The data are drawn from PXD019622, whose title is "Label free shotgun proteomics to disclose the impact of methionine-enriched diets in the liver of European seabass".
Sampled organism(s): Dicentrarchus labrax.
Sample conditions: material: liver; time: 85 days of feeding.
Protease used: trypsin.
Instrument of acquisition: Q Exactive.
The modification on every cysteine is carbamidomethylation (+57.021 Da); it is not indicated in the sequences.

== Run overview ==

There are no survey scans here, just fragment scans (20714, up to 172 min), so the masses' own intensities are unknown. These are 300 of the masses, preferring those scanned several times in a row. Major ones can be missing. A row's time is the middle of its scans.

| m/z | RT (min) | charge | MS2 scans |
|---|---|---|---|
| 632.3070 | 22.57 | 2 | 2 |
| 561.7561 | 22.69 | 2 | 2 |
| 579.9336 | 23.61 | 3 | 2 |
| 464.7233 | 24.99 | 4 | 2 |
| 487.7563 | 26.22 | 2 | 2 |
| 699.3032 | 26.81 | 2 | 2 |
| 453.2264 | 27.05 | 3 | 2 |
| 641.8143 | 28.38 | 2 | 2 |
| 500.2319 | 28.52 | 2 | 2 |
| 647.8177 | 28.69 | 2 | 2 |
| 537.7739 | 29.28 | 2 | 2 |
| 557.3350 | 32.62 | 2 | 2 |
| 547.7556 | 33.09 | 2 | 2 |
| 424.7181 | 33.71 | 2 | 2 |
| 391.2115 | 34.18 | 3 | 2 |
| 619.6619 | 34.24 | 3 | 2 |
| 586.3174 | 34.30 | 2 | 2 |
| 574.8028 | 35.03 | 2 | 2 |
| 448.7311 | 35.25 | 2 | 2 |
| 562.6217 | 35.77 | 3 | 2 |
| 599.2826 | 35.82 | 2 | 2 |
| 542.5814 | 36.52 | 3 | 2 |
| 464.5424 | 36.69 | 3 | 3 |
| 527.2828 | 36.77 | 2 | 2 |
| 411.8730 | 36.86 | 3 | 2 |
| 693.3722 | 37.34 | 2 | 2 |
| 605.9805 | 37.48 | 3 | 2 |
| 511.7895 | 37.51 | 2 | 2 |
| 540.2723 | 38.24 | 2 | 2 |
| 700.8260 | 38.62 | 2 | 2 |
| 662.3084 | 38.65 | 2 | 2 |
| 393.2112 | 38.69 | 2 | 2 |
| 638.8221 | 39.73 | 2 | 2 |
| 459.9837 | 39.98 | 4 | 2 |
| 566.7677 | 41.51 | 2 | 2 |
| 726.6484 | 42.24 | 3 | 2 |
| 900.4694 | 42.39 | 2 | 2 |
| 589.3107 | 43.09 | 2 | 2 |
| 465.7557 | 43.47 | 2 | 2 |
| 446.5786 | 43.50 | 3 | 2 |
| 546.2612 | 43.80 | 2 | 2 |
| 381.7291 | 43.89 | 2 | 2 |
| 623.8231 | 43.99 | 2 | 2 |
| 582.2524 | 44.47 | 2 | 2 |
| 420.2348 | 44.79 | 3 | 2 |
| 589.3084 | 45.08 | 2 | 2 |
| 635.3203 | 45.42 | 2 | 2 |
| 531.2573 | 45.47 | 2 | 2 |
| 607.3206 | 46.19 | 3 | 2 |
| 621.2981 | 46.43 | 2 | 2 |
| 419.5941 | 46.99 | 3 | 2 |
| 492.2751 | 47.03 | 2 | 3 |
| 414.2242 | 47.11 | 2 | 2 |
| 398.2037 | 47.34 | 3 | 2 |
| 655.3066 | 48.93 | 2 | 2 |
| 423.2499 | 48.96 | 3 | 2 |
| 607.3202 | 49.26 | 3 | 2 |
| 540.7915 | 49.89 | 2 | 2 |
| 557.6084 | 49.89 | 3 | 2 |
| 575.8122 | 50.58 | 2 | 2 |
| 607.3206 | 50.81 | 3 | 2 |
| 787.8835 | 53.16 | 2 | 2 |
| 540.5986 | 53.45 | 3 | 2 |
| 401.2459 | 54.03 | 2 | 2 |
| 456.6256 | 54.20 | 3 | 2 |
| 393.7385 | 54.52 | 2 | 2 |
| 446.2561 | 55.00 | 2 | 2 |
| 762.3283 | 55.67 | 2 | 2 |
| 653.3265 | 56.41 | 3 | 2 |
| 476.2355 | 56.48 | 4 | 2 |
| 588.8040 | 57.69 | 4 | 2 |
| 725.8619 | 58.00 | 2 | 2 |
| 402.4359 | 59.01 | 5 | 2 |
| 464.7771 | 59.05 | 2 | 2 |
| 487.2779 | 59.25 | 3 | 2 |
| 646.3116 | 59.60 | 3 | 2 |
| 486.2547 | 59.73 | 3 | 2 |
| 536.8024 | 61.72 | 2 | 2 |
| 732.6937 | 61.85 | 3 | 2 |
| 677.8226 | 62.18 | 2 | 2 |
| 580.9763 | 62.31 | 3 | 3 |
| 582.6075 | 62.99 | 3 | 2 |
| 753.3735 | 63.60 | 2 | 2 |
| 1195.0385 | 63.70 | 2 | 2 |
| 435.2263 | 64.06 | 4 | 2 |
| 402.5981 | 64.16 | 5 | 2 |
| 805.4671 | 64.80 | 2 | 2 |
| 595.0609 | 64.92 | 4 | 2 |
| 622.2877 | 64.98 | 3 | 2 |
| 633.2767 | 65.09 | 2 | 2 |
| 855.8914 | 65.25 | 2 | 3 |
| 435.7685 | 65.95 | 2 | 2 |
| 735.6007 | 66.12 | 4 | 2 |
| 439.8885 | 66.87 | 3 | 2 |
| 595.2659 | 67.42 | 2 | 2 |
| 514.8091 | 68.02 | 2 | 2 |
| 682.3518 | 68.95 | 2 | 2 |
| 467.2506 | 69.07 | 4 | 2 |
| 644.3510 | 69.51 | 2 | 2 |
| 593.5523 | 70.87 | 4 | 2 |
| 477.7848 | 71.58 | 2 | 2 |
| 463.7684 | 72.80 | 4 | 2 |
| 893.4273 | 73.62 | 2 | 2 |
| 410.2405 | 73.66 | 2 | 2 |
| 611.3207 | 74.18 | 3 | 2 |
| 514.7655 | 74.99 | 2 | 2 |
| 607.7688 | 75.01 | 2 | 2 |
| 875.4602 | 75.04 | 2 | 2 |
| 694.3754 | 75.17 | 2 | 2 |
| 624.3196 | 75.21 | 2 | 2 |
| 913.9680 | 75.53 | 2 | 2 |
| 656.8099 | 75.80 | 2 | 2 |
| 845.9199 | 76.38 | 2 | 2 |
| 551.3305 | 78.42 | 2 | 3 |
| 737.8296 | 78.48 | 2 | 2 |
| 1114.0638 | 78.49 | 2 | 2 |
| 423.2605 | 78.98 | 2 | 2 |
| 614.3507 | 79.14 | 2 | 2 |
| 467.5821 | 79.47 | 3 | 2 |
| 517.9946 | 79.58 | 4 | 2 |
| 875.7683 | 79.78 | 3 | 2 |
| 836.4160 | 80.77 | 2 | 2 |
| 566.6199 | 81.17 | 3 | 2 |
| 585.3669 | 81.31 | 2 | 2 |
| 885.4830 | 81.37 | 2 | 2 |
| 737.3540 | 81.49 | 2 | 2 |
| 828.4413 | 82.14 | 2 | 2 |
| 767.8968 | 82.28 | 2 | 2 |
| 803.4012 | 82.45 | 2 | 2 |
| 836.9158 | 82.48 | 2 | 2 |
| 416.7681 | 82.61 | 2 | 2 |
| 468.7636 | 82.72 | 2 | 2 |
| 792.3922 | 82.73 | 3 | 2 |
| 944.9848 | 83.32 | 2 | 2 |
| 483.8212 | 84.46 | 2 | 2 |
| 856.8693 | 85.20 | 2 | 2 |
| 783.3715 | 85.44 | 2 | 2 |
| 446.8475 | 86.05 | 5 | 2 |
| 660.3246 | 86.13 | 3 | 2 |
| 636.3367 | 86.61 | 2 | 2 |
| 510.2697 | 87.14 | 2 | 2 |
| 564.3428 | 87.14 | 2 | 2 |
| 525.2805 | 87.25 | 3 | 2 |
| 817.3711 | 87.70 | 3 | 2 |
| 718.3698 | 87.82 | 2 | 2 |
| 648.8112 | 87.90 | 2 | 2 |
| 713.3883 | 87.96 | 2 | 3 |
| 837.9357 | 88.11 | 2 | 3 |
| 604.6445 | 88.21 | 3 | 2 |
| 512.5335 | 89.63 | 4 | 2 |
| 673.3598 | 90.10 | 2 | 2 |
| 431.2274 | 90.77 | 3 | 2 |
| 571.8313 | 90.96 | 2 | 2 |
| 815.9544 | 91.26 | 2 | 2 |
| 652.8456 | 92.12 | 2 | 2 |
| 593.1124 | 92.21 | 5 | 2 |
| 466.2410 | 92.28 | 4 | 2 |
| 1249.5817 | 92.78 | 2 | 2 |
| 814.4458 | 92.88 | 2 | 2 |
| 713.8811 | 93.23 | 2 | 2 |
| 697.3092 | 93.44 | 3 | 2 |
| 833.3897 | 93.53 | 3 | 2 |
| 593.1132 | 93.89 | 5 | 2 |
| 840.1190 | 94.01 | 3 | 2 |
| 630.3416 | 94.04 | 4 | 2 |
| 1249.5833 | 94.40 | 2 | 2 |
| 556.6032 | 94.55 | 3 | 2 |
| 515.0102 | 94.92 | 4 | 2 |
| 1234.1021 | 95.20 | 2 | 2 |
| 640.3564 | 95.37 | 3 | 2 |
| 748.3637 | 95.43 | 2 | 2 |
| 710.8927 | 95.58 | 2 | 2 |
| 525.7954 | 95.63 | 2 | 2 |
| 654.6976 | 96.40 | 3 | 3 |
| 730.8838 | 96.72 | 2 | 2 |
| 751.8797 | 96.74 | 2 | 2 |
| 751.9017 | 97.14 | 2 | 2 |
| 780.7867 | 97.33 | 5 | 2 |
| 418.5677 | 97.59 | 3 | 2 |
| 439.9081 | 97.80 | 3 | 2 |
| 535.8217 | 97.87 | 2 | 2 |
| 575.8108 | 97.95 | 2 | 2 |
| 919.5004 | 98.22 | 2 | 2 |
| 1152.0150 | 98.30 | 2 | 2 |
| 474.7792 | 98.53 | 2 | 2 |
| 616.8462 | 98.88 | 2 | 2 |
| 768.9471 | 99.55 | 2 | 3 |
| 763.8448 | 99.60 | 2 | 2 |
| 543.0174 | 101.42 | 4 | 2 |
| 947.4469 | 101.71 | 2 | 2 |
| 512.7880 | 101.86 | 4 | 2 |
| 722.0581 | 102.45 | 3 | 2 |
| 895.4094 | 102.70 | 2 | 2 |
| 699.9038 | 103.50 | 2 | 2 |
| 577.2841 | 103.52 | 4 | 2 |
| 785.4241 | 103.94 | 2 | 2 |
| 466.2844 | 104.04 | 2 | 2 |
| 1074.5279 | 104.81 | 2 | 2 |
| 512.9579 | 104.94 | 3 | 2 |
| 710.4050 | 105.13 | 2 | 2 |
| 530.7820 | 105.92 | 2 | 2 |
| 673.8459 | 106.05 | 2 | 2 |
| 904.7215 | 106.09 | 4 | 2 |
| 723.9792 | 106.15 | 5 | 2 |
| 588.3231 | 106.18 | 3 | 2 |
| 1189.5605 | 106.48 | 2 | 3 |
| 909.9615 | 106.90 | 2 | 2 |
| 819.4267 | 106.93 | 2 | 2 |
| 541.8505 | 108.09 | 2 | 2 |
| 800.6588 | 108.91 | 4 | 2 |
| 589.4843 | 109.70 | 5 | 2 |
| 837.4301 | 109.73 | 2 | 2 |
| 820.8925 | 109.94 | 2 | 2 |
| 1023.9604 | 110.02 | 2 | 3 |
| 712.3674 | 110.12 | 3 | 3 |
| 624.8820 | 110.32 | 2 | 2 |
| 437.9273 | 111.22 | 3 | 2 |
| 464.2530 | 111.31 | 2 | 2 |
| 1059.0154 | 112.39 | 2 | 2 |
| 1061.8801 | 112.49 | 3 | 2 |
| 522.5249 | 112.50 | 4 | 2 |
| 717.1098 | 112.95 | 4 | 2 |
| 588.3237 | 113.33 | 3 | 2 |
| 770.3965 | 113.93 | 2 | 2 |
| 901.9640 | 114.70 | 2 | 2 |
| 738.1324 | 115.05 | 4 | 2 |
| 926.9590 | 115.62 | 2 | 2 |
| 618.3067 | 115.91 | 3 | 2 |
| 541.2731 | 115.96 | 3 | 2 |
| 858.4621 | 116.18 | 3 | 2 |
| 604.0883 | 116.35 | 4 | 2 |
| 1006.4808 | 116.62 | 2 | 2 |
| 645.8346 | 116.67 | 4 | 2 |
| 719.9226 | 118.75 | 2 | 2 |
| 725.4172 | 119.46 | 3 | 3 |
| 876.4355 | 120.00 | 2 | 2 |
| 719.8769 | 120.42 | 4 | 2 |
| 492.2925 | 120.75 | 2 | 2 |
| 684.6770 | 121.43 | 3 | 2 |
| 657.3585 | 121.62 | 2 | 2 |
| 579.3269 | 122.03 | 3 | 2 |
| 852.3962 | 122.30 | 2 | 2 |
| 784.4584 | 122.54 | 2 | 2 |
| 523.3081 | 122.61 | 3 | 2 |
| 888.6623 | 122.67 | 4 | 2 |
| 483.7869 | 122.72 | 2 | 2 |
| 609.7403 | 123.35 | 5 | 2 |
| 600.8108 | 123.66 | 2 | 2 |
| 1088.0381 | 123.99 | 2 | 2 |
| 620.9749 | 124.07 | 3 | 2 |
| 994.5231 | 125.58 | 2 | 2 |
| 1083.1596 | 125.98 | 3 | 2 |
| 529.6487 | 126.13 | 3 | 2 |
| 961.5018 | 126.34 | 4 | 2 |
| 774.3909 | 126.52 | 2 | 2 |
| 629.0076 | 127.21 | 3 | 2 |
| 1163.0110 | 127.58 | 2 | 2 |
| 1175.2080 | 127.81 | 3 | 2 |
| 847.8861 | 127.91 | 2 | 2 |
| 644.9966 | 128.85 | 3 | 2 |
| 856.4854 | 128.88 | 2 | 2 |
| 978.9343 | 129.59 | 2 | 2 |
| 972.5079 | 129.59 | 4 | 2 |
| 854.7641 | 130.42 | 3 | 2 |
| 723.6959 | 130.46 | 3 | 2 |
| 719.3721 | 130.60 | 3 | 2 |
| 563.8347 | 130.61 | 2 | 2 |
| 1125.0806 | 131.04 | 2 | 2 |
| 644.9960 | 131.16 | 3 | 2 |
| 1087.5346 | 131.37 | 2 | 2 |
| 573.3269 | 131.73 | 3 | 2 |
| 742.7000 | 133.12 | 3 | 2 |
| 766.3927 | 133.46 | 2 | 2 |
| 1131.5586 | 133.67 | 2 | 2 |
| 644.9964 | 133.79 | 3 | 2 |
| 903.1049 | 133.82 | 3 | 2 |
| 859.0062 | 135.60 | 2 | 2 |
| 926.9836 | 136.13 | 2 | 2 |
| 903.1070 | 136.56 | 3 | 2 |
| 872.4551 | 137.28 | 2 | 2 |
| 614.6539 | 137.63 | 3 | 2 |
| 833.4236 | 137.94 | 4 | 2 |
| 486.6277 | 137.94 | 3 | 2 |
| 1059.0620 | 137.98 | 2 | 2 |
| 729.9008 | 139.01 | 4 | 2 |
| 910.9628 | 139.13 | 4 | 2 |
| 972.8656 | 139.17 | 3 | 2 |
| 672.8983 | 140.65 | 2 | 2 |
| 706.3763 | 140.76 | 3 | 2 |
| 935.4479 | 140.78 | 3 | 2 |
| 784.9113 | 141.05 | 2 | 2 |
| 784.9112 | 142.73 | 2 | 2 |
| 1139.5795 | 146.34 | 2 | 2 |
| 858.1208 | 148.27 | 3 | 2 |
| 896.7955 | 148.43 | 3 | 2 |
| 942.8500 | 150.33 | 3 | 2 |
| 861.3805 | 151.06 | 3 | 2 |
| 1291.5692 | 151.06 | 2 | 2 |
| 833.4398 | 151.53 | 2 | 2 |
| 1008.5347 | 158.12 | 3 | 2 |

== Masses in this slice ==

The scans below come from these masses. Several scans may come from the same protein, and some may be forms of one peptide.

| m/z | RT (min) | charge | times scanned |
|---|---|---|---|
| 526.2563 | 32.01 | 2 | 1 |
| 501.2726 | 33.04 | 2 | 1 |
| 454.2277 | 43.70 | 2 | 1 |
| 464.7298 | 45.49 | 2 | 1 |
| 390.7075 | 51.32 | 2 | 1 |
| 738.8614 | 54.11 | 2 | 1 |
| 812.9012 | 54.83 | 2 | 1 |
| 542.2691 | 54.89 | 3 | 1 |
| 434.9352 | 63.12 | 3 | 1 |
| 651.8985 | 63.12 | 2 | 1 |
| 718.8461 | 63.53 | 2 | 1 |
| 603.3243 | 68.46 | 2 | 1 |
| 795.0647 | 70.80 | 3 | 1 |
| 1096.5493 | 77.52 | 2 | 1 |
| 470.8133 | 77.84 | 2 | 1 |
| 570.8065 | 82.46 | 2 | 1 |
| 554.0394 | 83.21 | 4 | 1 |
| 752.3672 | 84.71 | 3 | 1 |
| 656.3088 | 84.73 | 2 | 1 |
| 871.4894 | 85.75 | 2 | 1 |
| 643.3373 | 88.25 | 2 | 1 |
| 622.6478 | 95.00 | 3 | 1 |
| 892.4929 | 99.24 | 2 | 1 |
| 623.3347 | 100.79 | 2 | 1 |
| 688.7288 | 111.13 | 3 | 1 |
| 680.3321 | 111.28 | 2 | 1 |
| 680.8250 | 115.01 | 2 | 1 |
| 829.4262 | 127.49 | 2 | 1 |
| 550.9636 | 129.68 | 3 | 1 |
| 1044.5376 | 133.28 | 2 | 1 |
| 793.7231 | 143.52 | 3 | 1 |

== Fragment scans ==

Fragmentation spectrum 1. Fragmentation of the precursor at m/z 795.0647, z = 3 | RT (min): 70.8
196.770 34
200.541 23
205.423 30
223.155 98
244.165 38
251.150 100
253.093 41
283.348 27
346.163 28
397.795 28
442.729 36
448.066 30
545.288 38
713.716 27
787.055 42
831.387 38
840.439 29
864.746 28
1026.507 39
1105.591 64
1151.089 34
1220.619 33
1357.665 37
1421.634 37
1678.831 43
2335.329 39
Top hit: HLVQAQYWHDPLNDDLYKK
Probability correct: 0.90
Source protein: Palmitoyl-protein thioesterase 1 (ppt1, A0A8P4GG57)
Labelled peaks:
- y9, 1105.591
- y10, 1220.619
- y11, 1357.665
- b2, 251.150
- b7, 840.439
- b8, 1026.507
- a2, 223.155

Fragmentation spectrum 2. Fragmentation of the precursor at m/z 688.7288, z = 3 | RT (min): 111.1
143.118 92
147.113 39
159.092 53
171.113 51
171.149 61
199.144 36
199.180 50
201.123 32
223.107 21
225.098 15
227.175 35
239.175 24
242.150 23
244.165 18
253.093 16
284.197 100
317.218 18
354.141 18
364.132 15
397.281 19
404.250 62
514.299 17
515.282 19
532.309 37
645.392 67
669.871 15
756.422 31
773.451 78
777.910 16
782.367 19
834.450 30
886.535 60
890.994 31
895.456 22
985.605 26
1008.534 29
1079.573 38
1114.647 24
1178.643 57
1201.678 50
Top hit: GLILLTDHSEVIQLQSGLK
Probability correct: 0.99
Source protein: Vitellogenin domain-containing protein (mttp, A0A8C4GF82)
Labelled peaks:
- y1, 147.113
- y3, 317.218
- y4, 404.250
- y5, 532.309
- y6, 645.392
- y7, 773.451
- y8, 886.535
- y9, 985.605
- y10, 1114.647
- y11, 1201.678
- y12²⁺, 669.871
- y14²⁺, 777.910
- y15²⁺, 834.450
- y16²⁺, 890.994
- b2, 171.113
- b3, 284.197
- b4, 397.281
- b10, 1079.573
- b11, 1178.643
- y5-H2O, 514.299
- y5-NH3, 515.282
- y7-NH3, 756.422
- a2, 143.118
- internal LI-CO, 199.180
- internal HS, 225.098
- internal LI, 227.175
- internal IQ, 242.150
- internal DH, 253.093
- internal TDH, 354.141

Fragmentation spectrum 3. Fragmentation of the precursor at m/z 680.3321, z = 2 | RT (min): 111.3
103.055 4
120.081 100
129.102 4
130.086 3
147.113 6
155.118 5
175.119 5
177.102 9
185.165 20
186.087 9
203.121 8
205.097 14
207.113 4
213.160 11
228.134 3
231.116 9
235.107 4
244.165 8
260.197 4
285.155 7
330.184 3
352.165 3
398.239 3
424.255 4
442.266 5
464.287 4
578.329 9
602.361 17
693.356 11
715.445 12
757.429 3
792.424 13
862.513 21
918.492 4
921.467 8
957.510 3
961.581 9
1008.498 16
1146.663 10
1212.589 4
Top hit: FGFSEVDNGFLK
Probability correct: 0.99
Source protein: Acyl-coenzyme A oxidase (acox1, A0A8C4HYT9)
Labelled peaks:
- y1, 147.113
- y2, 260.197
- y4, 464.287
- y5, 578.329
- y6, 693.356
- y7, 792.424
- y8, 921.467
- y9, 1008.498
- y11, 1212.589
- b2, 205.097
- b3, 352.165
- y1-H2O, 129.102
- y1-NH3, 130.086
- a2, 177.102
- internal FS-CO, 207.113
- internal FS, 235.107
- F immonium, 120.081

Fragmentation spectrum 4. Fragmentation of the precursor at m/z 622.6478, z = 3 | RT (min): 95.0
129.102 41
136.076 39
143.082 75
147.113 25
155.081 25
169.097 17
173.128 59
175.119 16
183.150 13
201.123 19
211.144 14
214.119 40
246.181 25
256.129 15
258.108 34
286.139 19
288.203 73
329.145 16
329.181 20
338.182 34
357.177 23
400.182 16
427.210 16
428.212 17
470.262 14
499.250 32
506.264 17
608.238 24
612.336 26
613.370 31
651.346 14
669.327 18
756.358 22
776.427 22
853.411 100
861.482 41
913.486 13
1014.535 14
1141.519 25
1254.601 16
Top hit: AAAADVILSSNPSYMEVK
Probability correct: 0.99
Source protein: Vitellogenin domain-containing protein (mttp, A0A8C4GF82)
Labelled peaks:
- y1, 147.113
- y2, 246.181
- y4, 506.264
- y5, 669.327
- y6, 756.358
- y7, 853.411
- y7²⁺, 427.210
- y10, 1141.519
- y11, 1254.601
- b2, 143.082
- b3, 214.119
- b5, 400.182
- b6, 499.250
- b7, 612.336
- y1-H2O, 129.102
- internal LS-CO, 173.128
- internal LS, 201.123
- internal AAD, 258.108
- internal ADV, 286.139
- internal AAAD, 329.145
- internal AADV, 357.177
- internal PSYME, 608.238
- Y immonium, 136.076

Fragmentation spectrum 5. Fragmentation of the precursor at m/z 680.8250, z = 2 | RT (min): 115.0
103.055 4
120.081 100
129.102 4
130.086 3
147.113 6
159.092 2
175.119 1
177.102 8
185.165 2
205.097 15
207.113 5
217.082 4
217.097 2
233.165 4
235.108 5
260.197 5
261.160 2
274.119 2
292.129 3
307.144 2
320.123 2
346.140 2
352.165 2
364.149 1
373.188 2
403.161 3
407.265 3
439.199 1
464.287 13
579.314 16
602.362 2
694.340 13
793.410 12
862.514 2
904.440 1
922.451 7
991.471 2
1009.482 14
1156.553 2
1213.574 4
Against scan 3, this peptide measures about 0.99 Da heavier. The peaks in common include scan 3's b2, b3, y1, y2 and y4. Moved by the same mass: scan 3's y5 to 579.314, y6 to 694.340, y7 to 793.410, y8 to 922.451, y9 to 1009.482.
Top hit: FGFSEVDN[Deamidated]GFLK
Probability correct: 0.99
Source protein: Acyl-coenzyme A oxidase (acox1, A0A8C4HYT9)
Labelled peaks:
- y1, 147.113
- y2, 260.197
- y3, 407.265
- y4, 464.287
- y5, 579.314
- y6, 694.340
- y7, 793.410
- y8, 922.451
- y9, 1009.482
- y10, 1156.553
- y11, 1213.574
- b2, 205.097
- b3, 352.165
- b4, 439.199
- y1-H2O, 129.102
- y1-NH3, 130.086
- y8-H2O, 904.440
- y9-H2O, 991.471
- a2, 177.102
- internal FS-CO, 207.113
- internal SE, 217.082
- internal FS-H2O, 217.097
- internal FL-CO, 233.165
- internal FS, 235.108
- internal FL, 261.160
- internal GFS-H2O, 274.119
- internal GFS, 292.129
- internal N[Deamidated]GF, 320.123
- internal FSE-H2O, 346.140
- internal FSE, 364.149
- F immonium, 120.081

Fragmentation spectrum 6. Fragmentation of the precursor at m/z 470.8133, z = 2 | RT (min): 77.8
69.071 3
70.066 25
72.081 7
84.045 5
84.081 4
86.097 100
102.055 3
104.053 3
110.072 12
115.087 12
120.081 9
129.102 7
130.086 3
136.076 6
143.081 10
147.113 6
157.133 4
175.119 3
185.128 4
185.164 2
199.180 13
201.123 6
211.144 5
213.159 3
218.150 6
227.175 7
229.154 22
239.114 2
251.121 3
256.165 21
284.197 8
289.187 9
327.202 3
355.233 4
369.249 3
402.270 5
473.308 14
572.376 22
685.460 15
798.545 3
Top hit: AAILVALAAK
Probability correct: 0.99
Source protein: Acyl-coenzyme A oxidase (acox1, A0A8C4HYT9)
Labelled peaks:
- y1, 147.113
- y2, 218.150
- y3, 289.187
- y4, 402.270
- y5, 473.308
- y6, 572.376
- y7, 685.460
- y8, 798.545
- b2, 143.081
- b3, 256.165
- b4, 369.249
- y1-H2O, 129.102
- y1-NH3, 130.086
- y2-NH3, 201.123
- a2, 115.087
- internal AI-CO, 157.133
- internal AI, 185.128
- internal LV-CO, 185.164
- internal IL-CO, 199.180
- internal LV, 213.159
- internal IL, 227.175
- internal LVA, 284.197
- internal ALAA, 327.202
- internal VALA, 355.233
- V immonium, 72.081
- K-NH3 immonium, 84.081
- L/I immonium, 86.097

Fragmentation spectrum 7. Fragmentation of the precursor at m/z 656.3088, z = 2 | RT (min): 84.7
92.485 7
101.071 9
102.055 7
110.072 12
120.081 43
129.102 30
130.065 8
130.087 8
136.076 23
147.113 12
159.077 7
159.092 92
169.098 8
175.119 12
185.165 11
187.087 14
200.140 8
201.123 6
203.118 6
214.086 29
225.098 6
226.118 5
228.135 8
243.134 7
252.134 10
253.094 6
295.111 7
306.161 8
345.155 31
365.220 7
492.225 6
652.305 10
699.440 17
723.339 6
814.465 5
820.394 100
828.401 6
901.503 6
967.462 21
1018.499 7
Top hit: TGWFPANYAER
Probability correct: 0.99
Source protein: Intersectin-1 (itsn1, A0A8C4GZX9)
Labelled peaks:
- y1, 175.119
- y5, 652.305
- y6, 723.339
- y7, 820.394
- y8, 967.462
- b2, 159.077
- b3, 345.155
- b4, 492.225
- internal PA, 169.098
- E immonium, 102.055
- F immonium, 120.081
- Y immonium, 136.076
- W immonium, 159.092

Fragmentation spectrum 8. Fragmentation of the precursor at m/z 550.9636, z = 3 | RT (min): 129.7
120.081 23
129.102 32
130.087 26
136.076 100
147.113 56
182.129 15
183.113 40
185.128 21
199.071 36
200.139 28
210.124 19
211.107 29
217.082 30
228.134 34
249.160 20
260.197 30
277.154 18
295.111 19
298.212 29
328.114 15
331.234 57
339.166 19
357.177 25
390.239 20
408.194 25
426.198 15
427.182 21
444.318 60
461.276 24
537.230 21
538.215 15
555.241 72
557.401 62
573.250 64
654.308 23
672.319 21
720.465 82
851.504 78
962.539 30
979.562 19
Top hit: QVESEVQMYLLALK
Probability correct: 0.99
Source protein: Vitellogenin domain-containing protein (mttp, A0A8C4GF82)
Labelled peaks:
- y1, 147.113
- y2, 260.197
- y3, 331.234
- y4, 444.318
- y5, 557.401
- y6, 720.465
- y7, 851.504
- y8, 979.562
- b2, 228.134
- b3, 357.177
- b5, 573.250
- b6, 672.319
- y1-H2O, 129.102
- y1-NH3, 130.087
- y8-NH3, 962.539
- b2-H2O, 210.124
- b2-NH3, 211.107
- b3-H2O, 339.166
- b4-H2O, 426.198
- b4-NH3, 427.182
- b5-H2O, 555.241
- b6-H2O, 654.308
- a2, 200.139
- internal LA, 185.128
- internal ES-H2O, 199.071
- internal ES, 217.082
- internal YL-CO, 249.160
- internal YL, 277.154
- internal MY, 295.111
- internal LLA, 298.212
- internal YLL, 390.239
- internal MYL, 408.194
- internal YLLA, 461.276
- Y immonium, 136.076

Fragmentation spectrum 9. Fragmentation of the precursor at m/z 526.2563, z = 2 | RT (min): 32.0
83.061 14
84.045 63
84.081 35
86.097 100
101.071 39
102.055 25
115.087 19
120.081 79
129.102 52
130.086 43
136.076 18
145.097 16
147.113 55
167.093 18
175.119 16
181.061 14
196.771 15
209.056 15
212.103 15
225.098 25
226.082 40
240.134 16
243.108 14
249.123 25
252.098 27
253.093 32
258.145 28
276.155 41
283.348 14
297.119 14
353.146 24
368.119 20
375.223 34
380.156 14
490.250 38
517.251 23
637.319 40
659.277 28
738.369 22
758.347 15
Top hit: QNATFDVEK
Probability correct: 0.99
Source protein: Acyl-coenzyme A oxidase (acox1, A0A8C4HYT9)
Labelled peaks:
- y1, 147.113
- y2, 276.155
- y3, 375.223
- y4, 490.250
- y5, 637.319
- y6, 738.369
- b2, 243.108
- y1-H2O, 129.102
- y1-NH3, 130.086
- y2-H2O, 258.145
- b2-H2O, 225.098
- b2-NH3, 226.082
- b3-NH3, 297.119
- b6-H2O, 659.277
- b7-H2O, 758.347
- a1, 101.071
- parent-H2O²⁺, 517.251
- internal TF, 249.123
- E-H2O immonium, 84.045
- K-NH3 immonium, 84.081
- E immonium, 102.055
- F immonium, 120.081

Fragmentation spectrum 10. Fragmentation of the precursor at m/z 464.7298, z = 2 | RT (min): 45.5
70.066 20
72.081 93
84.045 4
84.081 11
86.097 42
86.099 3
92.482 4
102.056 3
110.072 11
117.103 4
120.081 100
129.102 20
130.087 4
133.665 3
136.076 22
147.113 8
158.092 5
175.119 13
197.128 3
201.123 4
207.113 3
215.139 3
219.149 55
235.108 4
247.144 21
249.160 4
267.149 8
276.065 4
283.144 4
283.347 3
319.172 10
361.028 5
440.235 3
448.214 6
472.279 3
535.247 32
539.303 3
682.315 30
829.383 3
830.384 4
Top hit: VFFSEGSR
Probability correct: 0.99
Source protein: Xanthine dehydrogenase/oxidase (A0A8C4IQP1)
Labelled peaks:
- y1, 175.119
- y3, 319.172
- y4, 448.214
- y5, 535.247
- y6, 682.315
- y7, 829.383
- b2, 247.144
- y1-NH3, 158.092
- a2, 219.149
- internal FS-CO, 207.113
- internal FS, 235.108
- V immonium, 72.081
- E-H2O immonium, 84.045
- E immonium, 102.056
- F immonium, 120.081

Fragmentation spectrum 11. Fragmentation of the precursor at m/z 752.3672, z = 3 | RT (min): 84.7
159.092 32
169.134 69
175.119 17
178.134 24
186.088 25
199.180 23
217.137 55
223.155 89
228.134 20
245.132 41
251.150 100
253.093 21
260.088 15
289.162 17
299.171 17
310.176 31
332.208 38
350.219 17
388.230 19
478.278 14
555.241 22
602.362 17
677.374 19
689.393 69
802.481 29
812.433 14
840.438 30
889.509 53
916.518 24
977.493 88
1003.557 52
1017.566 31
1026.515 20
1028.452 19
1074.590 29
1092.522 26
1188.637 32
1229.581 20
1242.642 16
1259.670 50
Compared with scan 1, this peptide measures about 128.09 Da lighter. The peaks in common include scan 1's b2, b7 and b8. Moved by the same mass: that scan's y9 to 977.493 (y8 here), y10 to 1092.522 (y9 here), y11 to 1229.581 (y10 here).
Top hit: HLVQAQYWHDPLNDDLYK
Probability correct: 0.99
Source protein: Palmitoyl-protein thioesterase 1 (ppt1, A0A8P4GG57)
Labelled peaks:
- y2, 310.176
- y8, 977.493
- y9, 1092.522
- y10, 1229.581
- b2, 251.150
- b3, 350.219
- b4, 478.278
- b6, 677.374
- b7, 840.438
- b8, 1026.515
- b3-H2O, 332.208
- a2, 223.155
- internal VQA, 299.171
- internal PLNDD, 555.241
- W immonium, 159.092

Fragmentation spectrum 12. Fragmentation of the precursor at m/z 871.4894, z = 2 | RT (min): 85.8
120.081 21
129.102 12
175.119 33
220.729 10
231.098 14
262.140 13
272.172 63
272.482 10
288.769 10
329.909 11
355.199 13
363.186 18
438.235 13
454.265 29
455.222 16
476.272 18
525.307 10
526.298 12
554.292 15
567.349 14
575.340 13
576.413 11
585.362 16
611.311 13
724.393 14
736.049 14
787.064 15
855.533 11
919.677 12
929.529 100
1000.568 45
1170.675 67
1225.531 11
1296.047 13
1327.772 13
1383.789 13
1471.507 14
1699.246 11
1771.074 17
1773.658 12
Top hit: LGTSGGVGLAPGTVVITDK
Probability correct: 0.90
Source protein: Uridine phosphorylase (A0A8C4DS92)
Labelled peaks:
- y2, 262.140
- y3, 363.186
- y4, 476.272
- y5, 575.340
- y9, 929.529
- y10, 1000.568
- y12, 1170.675
- y15, 1383.789
- y1-H2O, 129.102
- b6-H2O, 455.222
- b7-H2O, 554.292
- b8-H2O, 611.311
- b9-H2O, 724.393
- internal PGTV, 355.199
- internal PGTVV, 454.265
- internal PGTVVI, 567.349

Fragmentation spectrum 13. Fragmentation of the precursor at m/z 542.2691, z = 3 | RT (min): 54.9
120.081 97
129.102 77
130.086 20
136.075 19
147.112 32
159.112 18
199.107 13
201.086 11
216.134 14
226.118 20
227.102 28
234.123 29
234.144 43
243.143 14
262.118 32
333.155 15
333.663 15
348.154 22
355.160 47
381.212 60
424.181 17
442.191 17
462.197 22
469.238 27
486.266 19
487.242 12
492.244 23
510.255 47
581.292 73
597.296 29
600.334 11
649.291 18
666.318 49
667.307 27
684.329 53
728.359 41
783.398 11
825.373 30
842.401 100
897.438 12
Top hit: KNPEQSVNFAEFSK
Probability correct: 0.99
Source protein: High mobility group protein B2 (hmgb2b, A0A8P4K544)
Labelled peaks:
- y1, 147.112
- y2, 234.144
- y3, 381.212
- y4, 510.255
- y5, 581.292
- y6, 728.359
- y7, 842.401
- b2, 243.143
- b4, 469.238
- b5, 597.296
- b6, 684.329
- b7, 783.398
- b8, 897.438
- y1-H2O, 129.102
- y1-NH3, 130.086
- y2-H2O, 216.134
- y4-H2O, 492.244
- y7-NH3, 825.373
- b2-NH3, 226.118
- b6-H2O, 666.318
- b6-NH3, 667.307
- b6-H2O²⁺, 333.663
- internal PE-CO, 199.107
- internal AE, 201.086
- internal PE, 227.102
- internal NF-CO, 234.123
- internal NF, 262.118
- internal NFA, 333.155
- internal FAE, 348.154
- internal PEQ, 355.160
- internal PEQS, 442.191
- internal NFAE, 462.197
- F immonium, 120.081

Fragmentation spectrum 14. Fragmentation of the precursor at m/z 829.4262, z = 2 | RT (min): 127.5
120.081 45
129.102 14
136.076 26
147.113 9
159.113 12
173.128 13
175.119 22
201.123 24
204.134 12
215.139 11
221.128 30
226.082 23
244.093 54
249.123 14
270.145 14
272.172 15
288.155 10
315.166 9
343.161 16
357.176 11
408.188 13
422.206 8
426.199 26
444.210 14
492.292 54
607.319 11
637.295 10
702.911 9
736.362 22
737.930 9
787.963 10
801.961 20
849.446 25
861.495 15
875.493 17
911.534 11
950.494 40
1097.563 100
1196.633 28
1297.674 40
Top hit: SSSVTVFTLEDGFIR
Probability correct: 0.99
Source protein: Vitellogenin domain-containing protein (mttp, A0A8C4GF82)
Labelled peaks:
- y1, 175.119
- y4, 492.292
- y5, 607.319
- y6, 736.362
- y7, 849.446
- y8, 950.494
- y9, 1097.563
- y10, 1196.633
- y11, 1297.674
- b3-H2O, 244.093
- b4-H2O, 343.161
- b5-H2O, 444.210
- internal VT-CO, 173.128
- internal VT, 201.123
- internal TL, 215.139
- internal FT-CO, 221.128
- internal FT, 249.123
- internal SVT-H2O, 270.145
- internal SVT, 288.155
- F immonium, 120.081

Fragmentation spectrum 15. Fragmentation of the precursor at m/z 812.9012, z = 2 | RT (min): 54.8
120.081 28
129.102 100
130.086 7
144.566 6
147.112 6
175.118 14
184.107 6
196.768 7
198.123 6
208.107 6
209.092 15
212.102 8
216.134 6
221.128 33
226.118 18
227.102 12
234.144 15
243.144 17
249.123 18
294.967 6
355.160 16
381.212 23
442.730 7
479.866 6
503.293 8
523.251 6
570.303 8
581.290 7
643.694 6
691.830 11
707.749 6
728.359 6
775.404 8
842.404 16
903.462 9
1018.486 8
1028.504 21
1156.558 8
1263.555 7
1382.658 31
Same neutral mass as scan 13, in a different charge state and at about the same time. The peaks in common include that scan's b2, y1, y2, y3, y5, y6 and y7.
Top hit: KNPEQSVNFAEFSK
Probability correct: 0.99
Source protein: High mobility group protein B2 (hmgb2b, A0A8P4K544)
Labelled peaks:
- y1, 147.112
- y2, 234.144
- y3, 381.212
- y5, 581.290
- y6, 728.359
- y7, 842.404
- y9, 1028.504
- y10, 1156.558
- y12, 1382.658
- y12²⁺, 691.830
- b2, 243.144
- y1-H2O, 129.102
- y1-NH3, 130.086
- y2-H2O, 216.134
- b2-NH3, 226.118
- internal NP-CO, 184.107
- internal PE-H2O, 209.092
- internal NP, 212.102
- internal PE, 227.102
- internal PEQ, 355.160
- F immonium, 120.081

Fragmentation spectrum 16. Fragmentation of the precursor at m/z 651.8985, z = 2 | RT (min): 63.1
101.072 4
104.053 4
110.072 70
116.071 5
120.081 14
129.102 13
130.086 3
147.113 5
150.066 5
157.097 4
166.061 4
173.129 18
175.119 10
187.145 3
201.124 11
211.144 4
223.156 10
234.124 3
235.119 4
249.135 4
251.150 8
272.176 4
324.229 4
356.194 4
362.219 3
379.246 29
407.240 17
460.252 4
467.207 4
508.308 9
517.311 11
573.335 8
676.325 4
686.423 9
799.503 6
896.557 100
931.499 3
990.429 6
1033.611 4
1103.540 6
Top hit: GVLHPLIISPTR
Probability correct: 0.99
Source protein: Xanthine dehydrogenase/oxidase (A0A8C4IQP1)
Labelled peaks:
- y1, 175.119
- y4, 460.252
- y5, 573.335
- y6, 686.423
- y7, 799.503
- y8, 896.557
- y9, 1033.611
- y9²⁺, 517.311
- b2, 157.097
- b4, 407.240
- y3-NH3, 356.194
- y9-H2O²⁺, 508.308
- a2, 129.102
- a4, 379.246
- internal IS-CO, 173.129
- internal IS, 201.124
- internal PL, 211.144
- internal LH-CO, 223.156
- internal HP, 235.119
- internal LH, 251.150
- internal PLI, 324.229
- H immonium, 110.072

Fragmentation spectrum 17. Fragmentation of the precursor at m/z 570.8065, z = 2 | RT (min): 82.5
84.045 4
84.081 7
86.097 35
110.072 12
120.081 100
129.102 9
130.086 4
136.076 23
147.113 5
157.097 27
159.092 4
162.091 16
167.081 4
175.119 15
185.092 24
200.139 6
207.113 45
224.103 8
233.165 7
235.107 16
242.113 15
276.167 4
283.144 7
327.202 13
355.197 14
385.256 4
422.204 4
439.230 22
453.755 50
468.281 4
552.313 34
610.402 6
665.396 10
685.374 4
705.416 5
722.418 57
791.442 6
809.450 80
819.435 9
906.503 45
Top hit: FSPSGLLYTR
Probability correct: 0.99
Source protein: Xanthine dehydrogenase/oxidase (A0A8C4IQP1)
Labelled peaks:
- y1, 175.119
- y2, 276.167
- y3, 439.230
- y4, 552.313
- y5, 665.396
- y6, 722.418
- y7, 809.450
- y8, 906.503
- y8²⁺, 453.755
- b2, 235.107
- y3-NH3, 422.204
- y7-H2O, 791.442
- a2, 207.113
- internal SP-CO, 157.097
- internal SP-H2O, 167.081
- internal SP, 185.092
- internal PSG-H2O, 224.103
- internal PSG, 242.113
- internal PSGL, 355.197
- internal PSGLL, 468.281
- L/I immonium, 86.097
- F immonium, 120.081
- Y immonium, 136.076

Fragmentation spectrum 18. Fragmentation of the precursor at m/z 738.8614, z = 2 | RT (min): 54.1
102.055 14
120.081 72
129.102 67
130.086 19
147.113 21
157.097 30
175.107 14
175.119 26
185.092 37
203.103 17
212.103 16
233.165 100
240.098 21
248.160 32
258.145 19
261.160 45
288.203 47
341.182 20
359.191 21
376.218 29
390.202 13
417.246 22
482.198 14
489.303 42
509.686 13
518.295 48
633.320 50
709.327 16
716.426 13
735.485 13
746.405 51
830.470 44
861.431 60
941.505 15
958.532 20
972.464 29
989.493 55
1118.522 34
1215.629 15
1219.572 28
Top hit: GVTTEQDIDTEIR
Probability correct: 0.99
Source protein: Double-strand break repair protein (mre11a, A0A8C4GTU0)
Labelled peaks:
- y1, 175.119
- y2, 288.203
- y3, 417.246
- y4, 518.295
- y5, 633.320
- y6, 746.405
- y7, 861.431
- y8, 989.493
- y9, 1118.522
- y10, 1219.572
- b2, 157.097
- b3, 258.145
- b4, 359.191
- y8-NH3, 972.464
- b4-H2O, 341.182
- a2, 129.102
- internal TT-CO, 175.107
- internal TT-H2O, 185.092
- internal TT, 203.103
- E immonium, 102.055

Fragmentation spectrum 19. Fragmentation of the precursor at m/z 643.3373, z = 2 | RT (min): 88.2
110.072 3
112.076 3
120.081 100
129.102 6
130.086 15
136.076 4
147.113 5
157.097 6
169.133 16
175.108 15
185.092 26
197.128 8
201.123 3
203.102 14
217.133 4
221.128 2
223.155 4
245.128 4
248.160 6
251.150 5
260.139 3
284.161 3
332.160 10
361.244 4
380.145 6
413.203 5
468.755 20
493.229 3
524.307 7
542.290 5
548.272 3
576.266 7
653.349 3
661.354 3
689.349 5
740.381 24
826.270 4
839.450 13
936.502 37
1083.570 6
Top hit: TTFPVSEYLTK
Probability correct: 0.99
Source protein: Vitellogenin domain-containing protein (mttp, A0A8C4GF82)
Labelled peaks:
- y1, 147.113
- y2, 248.160
- y3, 361.244
- y4, 524.307
- y5, 653.349
- y6, 740.381
- y7, 839.450
- y8, 936.502
- y8²⁺, 468.755
- y9, 1083.570
- y9²⁺, 542.290
- b2, 203.102
- y1-H2O, 129.102
- y1-NH3, 130.086
- b2-H2O, 185.092
- b3-H2O, 332.160
- a2, 175.108
- internal PV-CO, 169.133
- internal PV, 197.128
- internal FP-CO, 217.133
- internal FP, 245.128
- internal PVS, 284.161
- internal SEY, 380.145
- internal PVSE, 413.203
- internal SEYL, 493.229
- internal PVSEY, 576.266
- internal PVSEYL, 689.349
- F immonium, 120.081
- Y immonium, 136.076

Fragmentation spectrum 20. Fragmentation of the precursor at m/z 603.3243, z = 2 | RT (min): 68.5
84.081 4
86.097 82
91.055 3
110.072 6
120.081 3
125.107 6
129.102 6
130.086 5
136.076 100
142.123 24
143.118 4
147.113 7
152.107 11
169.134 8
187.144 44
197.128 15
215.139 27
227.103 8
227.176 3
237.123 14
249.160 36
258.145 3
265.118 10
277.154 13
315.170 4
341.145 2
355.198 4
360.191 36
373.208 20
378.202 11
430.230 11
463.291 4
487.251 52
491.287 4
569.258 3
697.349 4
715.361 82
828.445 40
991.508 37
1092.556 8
Top hit: LTYILDGGPEK
Probability correct: 0.99
Source protein: Acyl-coenzyme A oxidase (acox1, A0A8C4HYT9)
Labelled peaks:
- y1, 147.113
- y3, 373.208
- y4, 430.230
- y5, 487.251
- y7, 715.361
- y8, 828.445
- y9, 991.508
- y10, 1092.556
- b2, 215.139
- b3, 378.202
- b4, 491.287
- y1-H2O, 129.102
- y1-NH3, 130.086
- y2-H2O, 258.145
- y3-H2O, 355.198
- y7-H2O, 697.349
- b2-H2O, 197.128
- b3-H2O, 360.191
- a2, 187.144
- a4, 463.291
- internal PE, 227.103
- internal IL, 227.176
- internal TY-CO, 237.123
- internal YI-CO, 249.160
- internal TY, 265.118
- internal YI, 277.154
- internal GGPE, 341.145
- K-NH3 immonium, 84.081
- L/I immonium, 86.097
- Y immonium, 136.076

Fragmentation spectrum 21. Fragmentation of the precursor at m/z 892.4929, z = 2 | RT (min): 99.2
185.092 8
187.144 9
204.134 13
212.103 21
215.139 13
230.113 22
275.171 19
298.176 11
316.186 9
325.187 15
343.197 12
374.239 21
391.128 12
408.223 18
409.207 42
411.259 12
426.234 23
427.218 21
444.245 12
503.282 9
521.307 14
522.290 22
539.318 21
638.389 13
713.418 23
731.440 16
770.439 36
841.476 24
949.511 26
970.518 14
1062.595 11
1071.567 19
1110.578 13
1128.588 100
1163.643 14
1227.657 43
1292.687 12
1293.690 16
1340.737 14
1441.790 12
Top hit: QTLTLVGTEAGPLEVAGK
Probability correct: 0.99
Source protein: Vitellogenin domain-containing protein (mttp, A0A8C4GF82)
Labelled peaks:
- y2, 204.134
- y3, 275.171
- y4, 374.239
- y5, 503.282
- y8, 770.439
- y9, 841.476
- y10, 970.518
- y12, 1128.588
- y13, 1227.657
- y14, 1340.737
- y15, 1441.790
- b2, 230.113
- b3, 343.197
- b4, 444.245
- b7, 713.418
- b11, 1071.567
- y12-H2O, 1110.578
- b2-H2O, 212.103
- b3-H2O, 325.187
- b4-H2O, 426.234
- b4-NH3, 427.218
- b5-H2O, 539.318
- b6-H2O, 638.389
- internal TL-CO, 187.144
- internal TL, 215.139
- internal TLT-H2O, 298.176
- internal TLT, 316.186

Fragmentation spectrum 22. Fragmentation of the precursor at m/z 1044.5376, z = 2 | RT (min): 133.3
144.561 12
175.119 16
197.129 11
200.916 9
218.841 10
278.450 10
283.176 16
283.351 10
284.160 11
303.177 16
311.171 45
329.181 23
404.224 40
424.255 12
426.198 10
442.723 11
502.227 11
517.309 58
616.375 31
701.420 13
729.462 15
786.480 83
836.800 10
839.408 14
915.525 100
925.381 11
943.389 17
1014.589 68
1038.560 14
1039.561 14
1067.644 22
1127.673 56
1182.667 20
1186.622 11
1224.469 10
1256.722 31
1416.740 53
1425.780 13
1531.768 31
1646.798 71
Top hit: LGGTIDDCELVEGLVLTQR
Probability correct: 0.99
Source protein: T-complex protein 1 subunit delta (cct4, A0A8C4GZ95)
Labelled peaks:
- y1, 175.119
- y2, 303.177
- y3, 404.224
- y4, 517.309
- y5, 616.375
- y6, 729.462
- y7, 786.480
- y8, 915.525
- y9, 1014.589
- y10, 1127.673
- y11, 1256.722
- y12, 1416.740
- y13, 1531.768
- y14, 1646.798
- b4, 329.181
- b4-H2O, 311.171
- b5-H2O, 424.255
- b9-H2O, 943.389

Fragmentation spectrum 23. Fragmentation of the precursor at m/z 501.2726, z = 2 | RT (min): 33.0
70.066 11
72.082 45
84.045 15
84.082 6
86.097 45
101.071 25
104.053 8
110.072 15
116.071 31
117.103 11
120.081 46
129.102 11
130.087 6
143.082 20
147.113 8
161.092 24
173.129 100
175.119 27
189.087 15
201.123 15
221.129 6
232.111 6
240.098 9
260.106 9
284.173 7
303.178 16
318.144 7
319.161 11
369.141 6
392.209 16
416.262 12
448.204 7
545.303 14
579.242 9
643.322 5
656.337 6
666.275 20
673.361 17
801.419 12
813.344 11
Top hit: SIQQELQR
Probability correct: 0.99
Source protein: Acyl-coenzyme A oxidase (acox1, A0A8C4HYT9)
Labelled peaks:
- y1, 175.119
- y2, 303.178
- y3, 416.262
- y4, 545.303
- y5, 673.361
- y6, 801.419
- b2, 201.123
- y5-NH3, 656.337
- y6-H2O²⁺, 392.209
- a2, 173.129
- E-H2O immonium, 84.045
- L/I immonium, 86.097
- Q immonium, 101.071
Likely also present: STFSMEGDK, 2+, precursor 501.22. Ions: y1 147.113, b2 189.087, y3 319.161, y4 448.204, y5 579.242, y6 666.275, y7 813.344

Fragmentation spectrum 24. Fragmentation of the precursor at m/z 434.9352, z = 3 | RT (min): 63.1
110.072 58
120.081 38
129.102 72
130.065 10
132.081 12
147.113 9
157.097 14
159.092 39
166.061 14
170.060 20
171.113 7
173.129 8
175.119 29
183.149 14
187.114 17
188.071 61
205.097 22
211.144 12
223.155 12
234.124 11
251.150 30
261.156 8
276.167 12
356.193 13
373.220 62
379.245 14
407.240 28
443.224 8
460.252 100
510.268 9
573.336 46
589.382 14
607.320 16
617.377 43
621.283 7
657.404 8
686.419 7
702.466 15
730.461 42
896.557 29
The same neutral mass as scan 16, in a different charge state and at about the same time. Shared peaks include that scan's b2, b4, y1, y4, y5, y6 and y8.
Top hit: GVLHPLIISPTR
Probability correct: 0.99
Source protein: Xanthine dehydrogenase/oxidase (A0A8C4IQP1)
Labelled peaks:
- y1, 175.119
- y2, 276.167
- y3, 373.220
- y3²⁺, 187.114
- y4, 460.252
- y5, 573.336
- y6, 686.419
- y8, 896.557
- b2, 157.097
- b4, 407.240
- b6, 617.377
- b7, 730.461
- y3-NH3, 356.193
- y4-NH3, 443.224
- a2, 129.102
- a4, 379.245
- a6, 589.382
- a7, 702.466
- internal PL-CO, 183.149
- internal PL, 211.144
- internal LH-CO, 223.155
- internal LH, 251.150
- H immonium, 110.072

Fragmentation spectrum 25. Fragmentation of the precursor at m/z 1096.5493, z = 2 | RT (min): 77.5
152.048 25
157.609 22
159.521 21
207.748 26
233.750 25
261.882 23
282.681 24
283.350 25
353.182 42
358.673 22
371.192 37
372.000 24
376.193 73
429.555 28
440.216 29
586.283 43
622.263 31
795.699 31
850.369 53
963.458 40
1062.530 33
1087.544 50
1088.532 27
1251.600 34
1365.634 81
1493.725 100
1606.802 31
Top hit: VDFEGFLPM[Oxidation]LQSIINNPNK
Probability correct: 0.40
Source protein: Myosin, light chain 1, alkali; skeletal, fast (myl1, A0A8C4DMM2), if the peptide is right
Labelled peaks:
- y5, 586.283
- b13, 1493.725
- b14, 1606.802
- parent-H2O²⁺, 1087.544

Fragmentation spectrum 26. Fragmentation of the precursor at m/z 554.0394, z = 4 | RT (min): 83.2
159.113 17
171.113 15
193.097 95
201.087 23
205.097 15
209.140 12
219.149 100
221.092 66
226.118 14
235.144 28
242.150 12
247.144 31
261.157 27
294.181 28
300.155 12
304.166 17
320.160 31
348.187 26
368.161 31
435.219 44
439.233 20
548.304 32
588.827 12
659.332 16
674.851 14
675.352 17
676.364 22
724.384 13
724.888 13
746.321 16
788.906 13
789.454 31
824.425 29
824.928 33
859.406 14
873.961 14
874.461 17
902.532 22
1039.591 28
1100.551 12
Top hit: unknown

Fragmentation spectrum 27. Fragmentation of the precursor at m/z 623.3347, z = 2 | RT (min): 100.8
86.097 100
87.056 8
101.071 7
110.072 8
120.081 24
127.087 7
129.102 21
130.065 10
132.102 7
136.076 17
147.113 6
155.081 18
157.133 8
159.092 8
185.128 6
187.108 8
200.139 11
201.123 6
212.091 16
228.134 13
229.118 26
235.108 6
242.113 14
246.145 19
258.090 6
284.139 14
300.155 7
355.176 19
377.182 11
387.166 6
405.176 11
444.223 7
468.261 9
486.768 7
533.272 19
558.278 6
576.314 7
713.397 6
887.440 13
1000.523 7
Top hit: PGSYKPWALNI
Probability correct: 0.99
Source protein: Xanthine dehydrogenase/oxidase (A0A8C4IQP1)
Labelled peaks:
- y1, 132.102
- y2, 246.145
- y6, 713.397
- b2, 155.081
- b3, 242.113
- b4, 405.176
- b5, 533.272
- b8, 887.440
- b8²⁺, 444.223
- b9, 1000.523
- y2-H2O, 228.134
- y2-NH3, 229.118
- b4-H2O, 387.166
- a2, 127.087
- a4, 377.182
- internal AL-CO, 157.133
- internal AL, 185.128
- internal PW, 284.139
- internal PWA, 355.176
- internal PWAL, 468.261
- L/I immonium, 86.097
- N immonium, 87.056
- Y immonium, 136.076
- W immonium, 159.092

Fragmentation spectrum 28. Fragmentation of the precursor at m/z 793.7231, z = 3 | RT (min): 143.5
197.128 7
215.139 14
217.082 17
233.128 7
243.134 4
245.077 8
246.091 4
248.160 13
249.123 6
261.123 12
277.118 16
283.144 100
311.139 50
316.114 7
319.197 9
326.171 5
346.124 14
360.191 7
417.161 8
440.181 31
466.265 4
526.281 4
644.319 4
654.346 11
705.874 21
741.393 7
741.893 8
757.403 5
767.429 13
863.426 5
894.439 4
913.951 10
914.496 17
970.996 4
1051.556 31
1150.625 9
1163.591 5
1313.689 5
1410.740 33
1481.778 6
Top hit: YFEITDEAPYVHFLSTFATK
Probability correct: 0.99
Source protein: Coronin (coro1ca, A0A8P4KB27)
Labelled peaks:
- y2, 248.160
- y3, 319.197
- y4, 466.265
- y6, 654.346
- y7, 767.429
- y8, 914.496
- y9, 1051.556
- y9²⁺, 526.281
- y10, 1150.625
- y11, 1313.689
- y12, 1410.740
- y12²⁺, 705.874
- y13, 1481.778
- y13²⁺, 741.393
- y16²⁺, 913.951
- b2, 311.139
- b3, 440.181
- a2, 283.144
- internal IT-H2O, 197.128
- internal IT, 215.139
- internal TD, 217.082
- internal PY-CO, 233.128
- internal EI, 243.134
- internal DE, 245.077
- internal TF, 249.123
- internal PY, 261.123
- internal FE, 277.118
- internal DEA, 316.114
- internal TDE, 346.124
- internal PYV, 360.191
- internal TDEA, 417.161
- internal PYVHF, 644.319
- internal PYVHFL, 757.403
- y13²⁺ M+1, 741.893

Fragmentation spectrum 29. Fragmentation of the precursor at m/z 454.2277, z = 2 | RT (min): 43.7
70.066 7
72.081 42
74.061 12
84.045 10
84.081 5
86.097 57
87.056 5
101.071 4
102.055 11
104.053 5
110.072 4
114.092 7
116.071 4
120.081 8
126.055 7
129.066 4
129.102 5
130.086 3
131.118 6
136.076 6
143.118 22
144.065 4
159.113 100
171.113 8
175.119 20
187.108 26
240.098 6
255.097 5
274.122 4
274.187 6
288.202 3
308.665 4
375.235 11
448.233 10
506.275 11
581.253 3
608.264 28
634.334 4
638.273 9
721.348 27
Top hit: SVLCCLR
Probability correct: 0.99
Source protein: Prostaglandin E synthase 3 (ptges3a, A0A8P4KSL5)
Labelled peaks:
- y1, 175.119
- y2, 288.202
- y3, 448.233
- y4, 608.264
- y5, 721.348
- b2, 187.108
- a2, 159.113
- internal LC, 274.122
- V immonium, 72.081
- L/I immonium, 86.097

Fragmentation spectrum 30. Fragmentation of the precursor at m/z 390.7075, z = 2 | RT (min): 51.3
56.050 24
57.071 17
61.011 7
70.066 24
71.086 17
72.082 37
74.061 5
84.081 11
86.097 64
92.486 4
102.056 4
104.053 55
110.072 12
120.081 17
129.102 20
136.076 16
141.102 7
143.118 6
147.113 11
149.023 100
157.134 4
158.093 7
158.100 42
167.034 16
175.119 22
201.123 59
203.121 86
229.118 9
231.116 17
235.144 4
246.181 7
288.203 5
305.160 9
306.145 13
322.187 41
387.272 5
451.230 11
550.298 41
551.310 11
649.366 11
Top hit: not identified

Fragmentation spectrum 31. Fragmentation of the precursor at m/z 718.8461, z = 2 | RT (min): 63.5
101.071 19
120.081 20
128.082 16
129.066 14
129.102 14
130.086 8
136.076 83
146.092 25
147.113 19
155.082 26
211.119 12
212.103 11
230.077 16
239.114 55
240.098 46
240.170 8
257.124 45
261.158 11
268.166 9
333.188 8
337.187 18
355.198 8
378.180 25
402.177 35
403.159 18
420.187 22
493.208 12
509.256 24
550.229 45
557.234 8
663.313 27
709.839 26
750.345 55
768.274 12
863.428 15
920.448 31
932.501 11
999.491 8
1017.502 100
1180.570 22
Top hit: QQYPGLSIGDCAK
Probability correct: 0.99
Source protein: High mobility group protein B2 (hmgb2b, A0A8P4K544)
Labelled peaks:
- y1, 147.113
- y3, 378.180
- y4, 493.208
- y5, 550.229
- y6, 663.313
- y7, 750.345
- y8, 863.428
- y9, 920.448
- y10, 1017.502
- y10²⁺, 509.256
- y11, 1180.570
- b2, 257.124
- b3, 420.187
- y1-H2O, 129.102
- y1-NH3, 130.086
- y10-H2O, 999.491
- b2-H2O, 239.114
- b2-NH3, 240.098
- b3-H2O, 402.177
- b3-NH3, 403.159
- b5-NH3, 557.234
- a1, 101.071
- parent-H2O²⁺, 709.839
- internal PG, 155.082
- internal PGL, 268.166
- internal PGLS, 355.198
- Y immonium, 136.076

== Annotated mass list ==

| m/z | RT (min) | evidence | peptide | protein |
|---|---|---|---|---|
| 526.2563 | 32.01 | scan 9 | QNATFDVEK | acox1 |
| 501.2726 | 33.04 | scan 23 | SIQQELQR | acox1 |
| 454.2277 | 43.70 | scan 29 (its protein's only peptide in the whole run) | SVLCCLR | ptges3a (rests on one peptide) |
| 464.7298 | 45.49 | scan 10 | VFFSEGSR | Xanthine dehydrogenase/oxidase (A0A8C4IQP1) |
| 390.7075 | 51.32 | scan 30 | unknown | - |
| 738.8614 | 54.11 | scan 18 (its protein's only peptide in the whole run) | GVTTEQDIDTEIR | mre11a (rests on one peptide) |
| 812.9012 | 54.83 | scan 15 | KNPEQSVNFAEFSK | hmgb2b |
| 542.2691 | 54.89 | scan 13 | KNPEQSVNFAEFSK | hmgb2b |
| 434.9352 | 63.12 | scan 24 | GVLHPLIISPTR | Xanthine dehydrogenase/oxidase (A0A8C4IQP1) |
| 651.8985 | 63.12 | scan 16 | GVLHPLIISPTR | Xanthine dehydrogenase/oxidase (A0A8C4IQP1) |
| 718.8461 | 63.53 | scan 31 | QQYPGLSIGDCAK | hmgb2b |
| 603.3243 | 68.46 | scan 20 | LTYILDGGPEK | acox1 |
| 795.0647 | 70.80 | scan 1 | HLVQAQYWHDPLNDDLYKK | ppt1 |
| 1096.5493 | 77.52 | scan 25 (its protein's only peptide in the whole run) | VDFEGFLPM[Oxidation]LQSIINNPNK (only a guess) | myl1, if the peptide is right (rests on one peptide) |
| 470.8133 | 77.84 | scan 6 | AAILVALAAK | acox1 |
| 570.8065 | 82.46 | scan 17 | FSPSGLLYTR | Xanthine dehydrogenase/oxidase (A0A8C4IQP1) |
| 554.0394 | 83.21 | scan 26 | unknown | - |
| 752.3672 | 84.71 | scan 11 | HLVQAQYWHDPLNDDLYK | ppt1 |
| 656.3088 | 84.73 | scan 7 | TGWFPANYAER | itsn1 |
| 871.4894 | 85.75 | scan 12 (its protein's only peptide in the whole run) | LGTSGGVGLAPGTVVITDK | Uridine phosphorylase (A0A8C4DS92) (rests on one peptide) |
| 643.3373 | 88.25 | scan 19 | TTFPVSEYLTK | mttp |
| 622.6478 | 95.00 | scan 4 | AAAADVILSSNPSYMEVK | mttp |
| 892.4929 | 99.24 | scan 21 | QTLTLVGTEAGPLEVAGK | mttp |
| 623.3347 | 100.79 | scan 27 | PGSYKPWALNI | Xanthine dehydrogenase/oxidase (A0A8C4IQP1) |
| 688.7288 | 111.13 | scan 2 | GLILLTDHSEVIQLQSGLK | mttp |
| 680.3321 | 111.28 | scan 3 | FGFSEVDNGFLK | acox1 |
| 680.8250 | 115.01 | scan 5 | FGFSEVDN[Deamidated]GFLK | acox1 |
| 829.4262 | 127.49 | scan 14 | SSSVTVFTLEDGFIR | mttp |
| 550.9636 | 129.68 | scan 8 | QVESEVQMYLLALK | mttp |
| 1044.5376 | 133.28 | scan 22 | LGGTIDDCELVEGLVLTQR | cct4 |
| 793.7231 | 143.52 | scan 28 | YFEITDEAPYVHFLSTFATK | coro1ca |

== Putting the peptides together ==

- Scans 1 and 11: 2 peptides of Palmitoyl-protein thioesterase 1 (ppt1, A0A8P4GG57). These scans cover residues 190-208 of its 317 residues.
- Scans 2, 4, 8, 14, 19 and 21: 6 peptides of Vitellogenin domain-containing protein (mttp, A0A8C4GF82). These scans cover residues 216-230, 256-273, 467-480, 543-560, 732-750 and 835-845 of its 888 residues.
- Scans 3, 5, 6, 9, 20 and 23: 5 peptides of Acyl-coenzyme A oxidase (acox1, A0A8C4HYT9). These scans cover residues 10-29, 232-243 and 493-510 of its 663 residues.
- Scans 10, 16, 17, 24 and 27: 4 peptides of Xanthine dehydrogenase/oxidase (A0A8C4IQP1). These scans cover residues 278-289, 446-453, 1223-1232 and 1329-1339 of its 1339 residues.
- Scans 13, 15 and 31: 2 peptides of High mobility group protein B2 (hmgb2b, A0A8P4K544). These scans cover residues 30-43 and 117-129 of its 200 residues.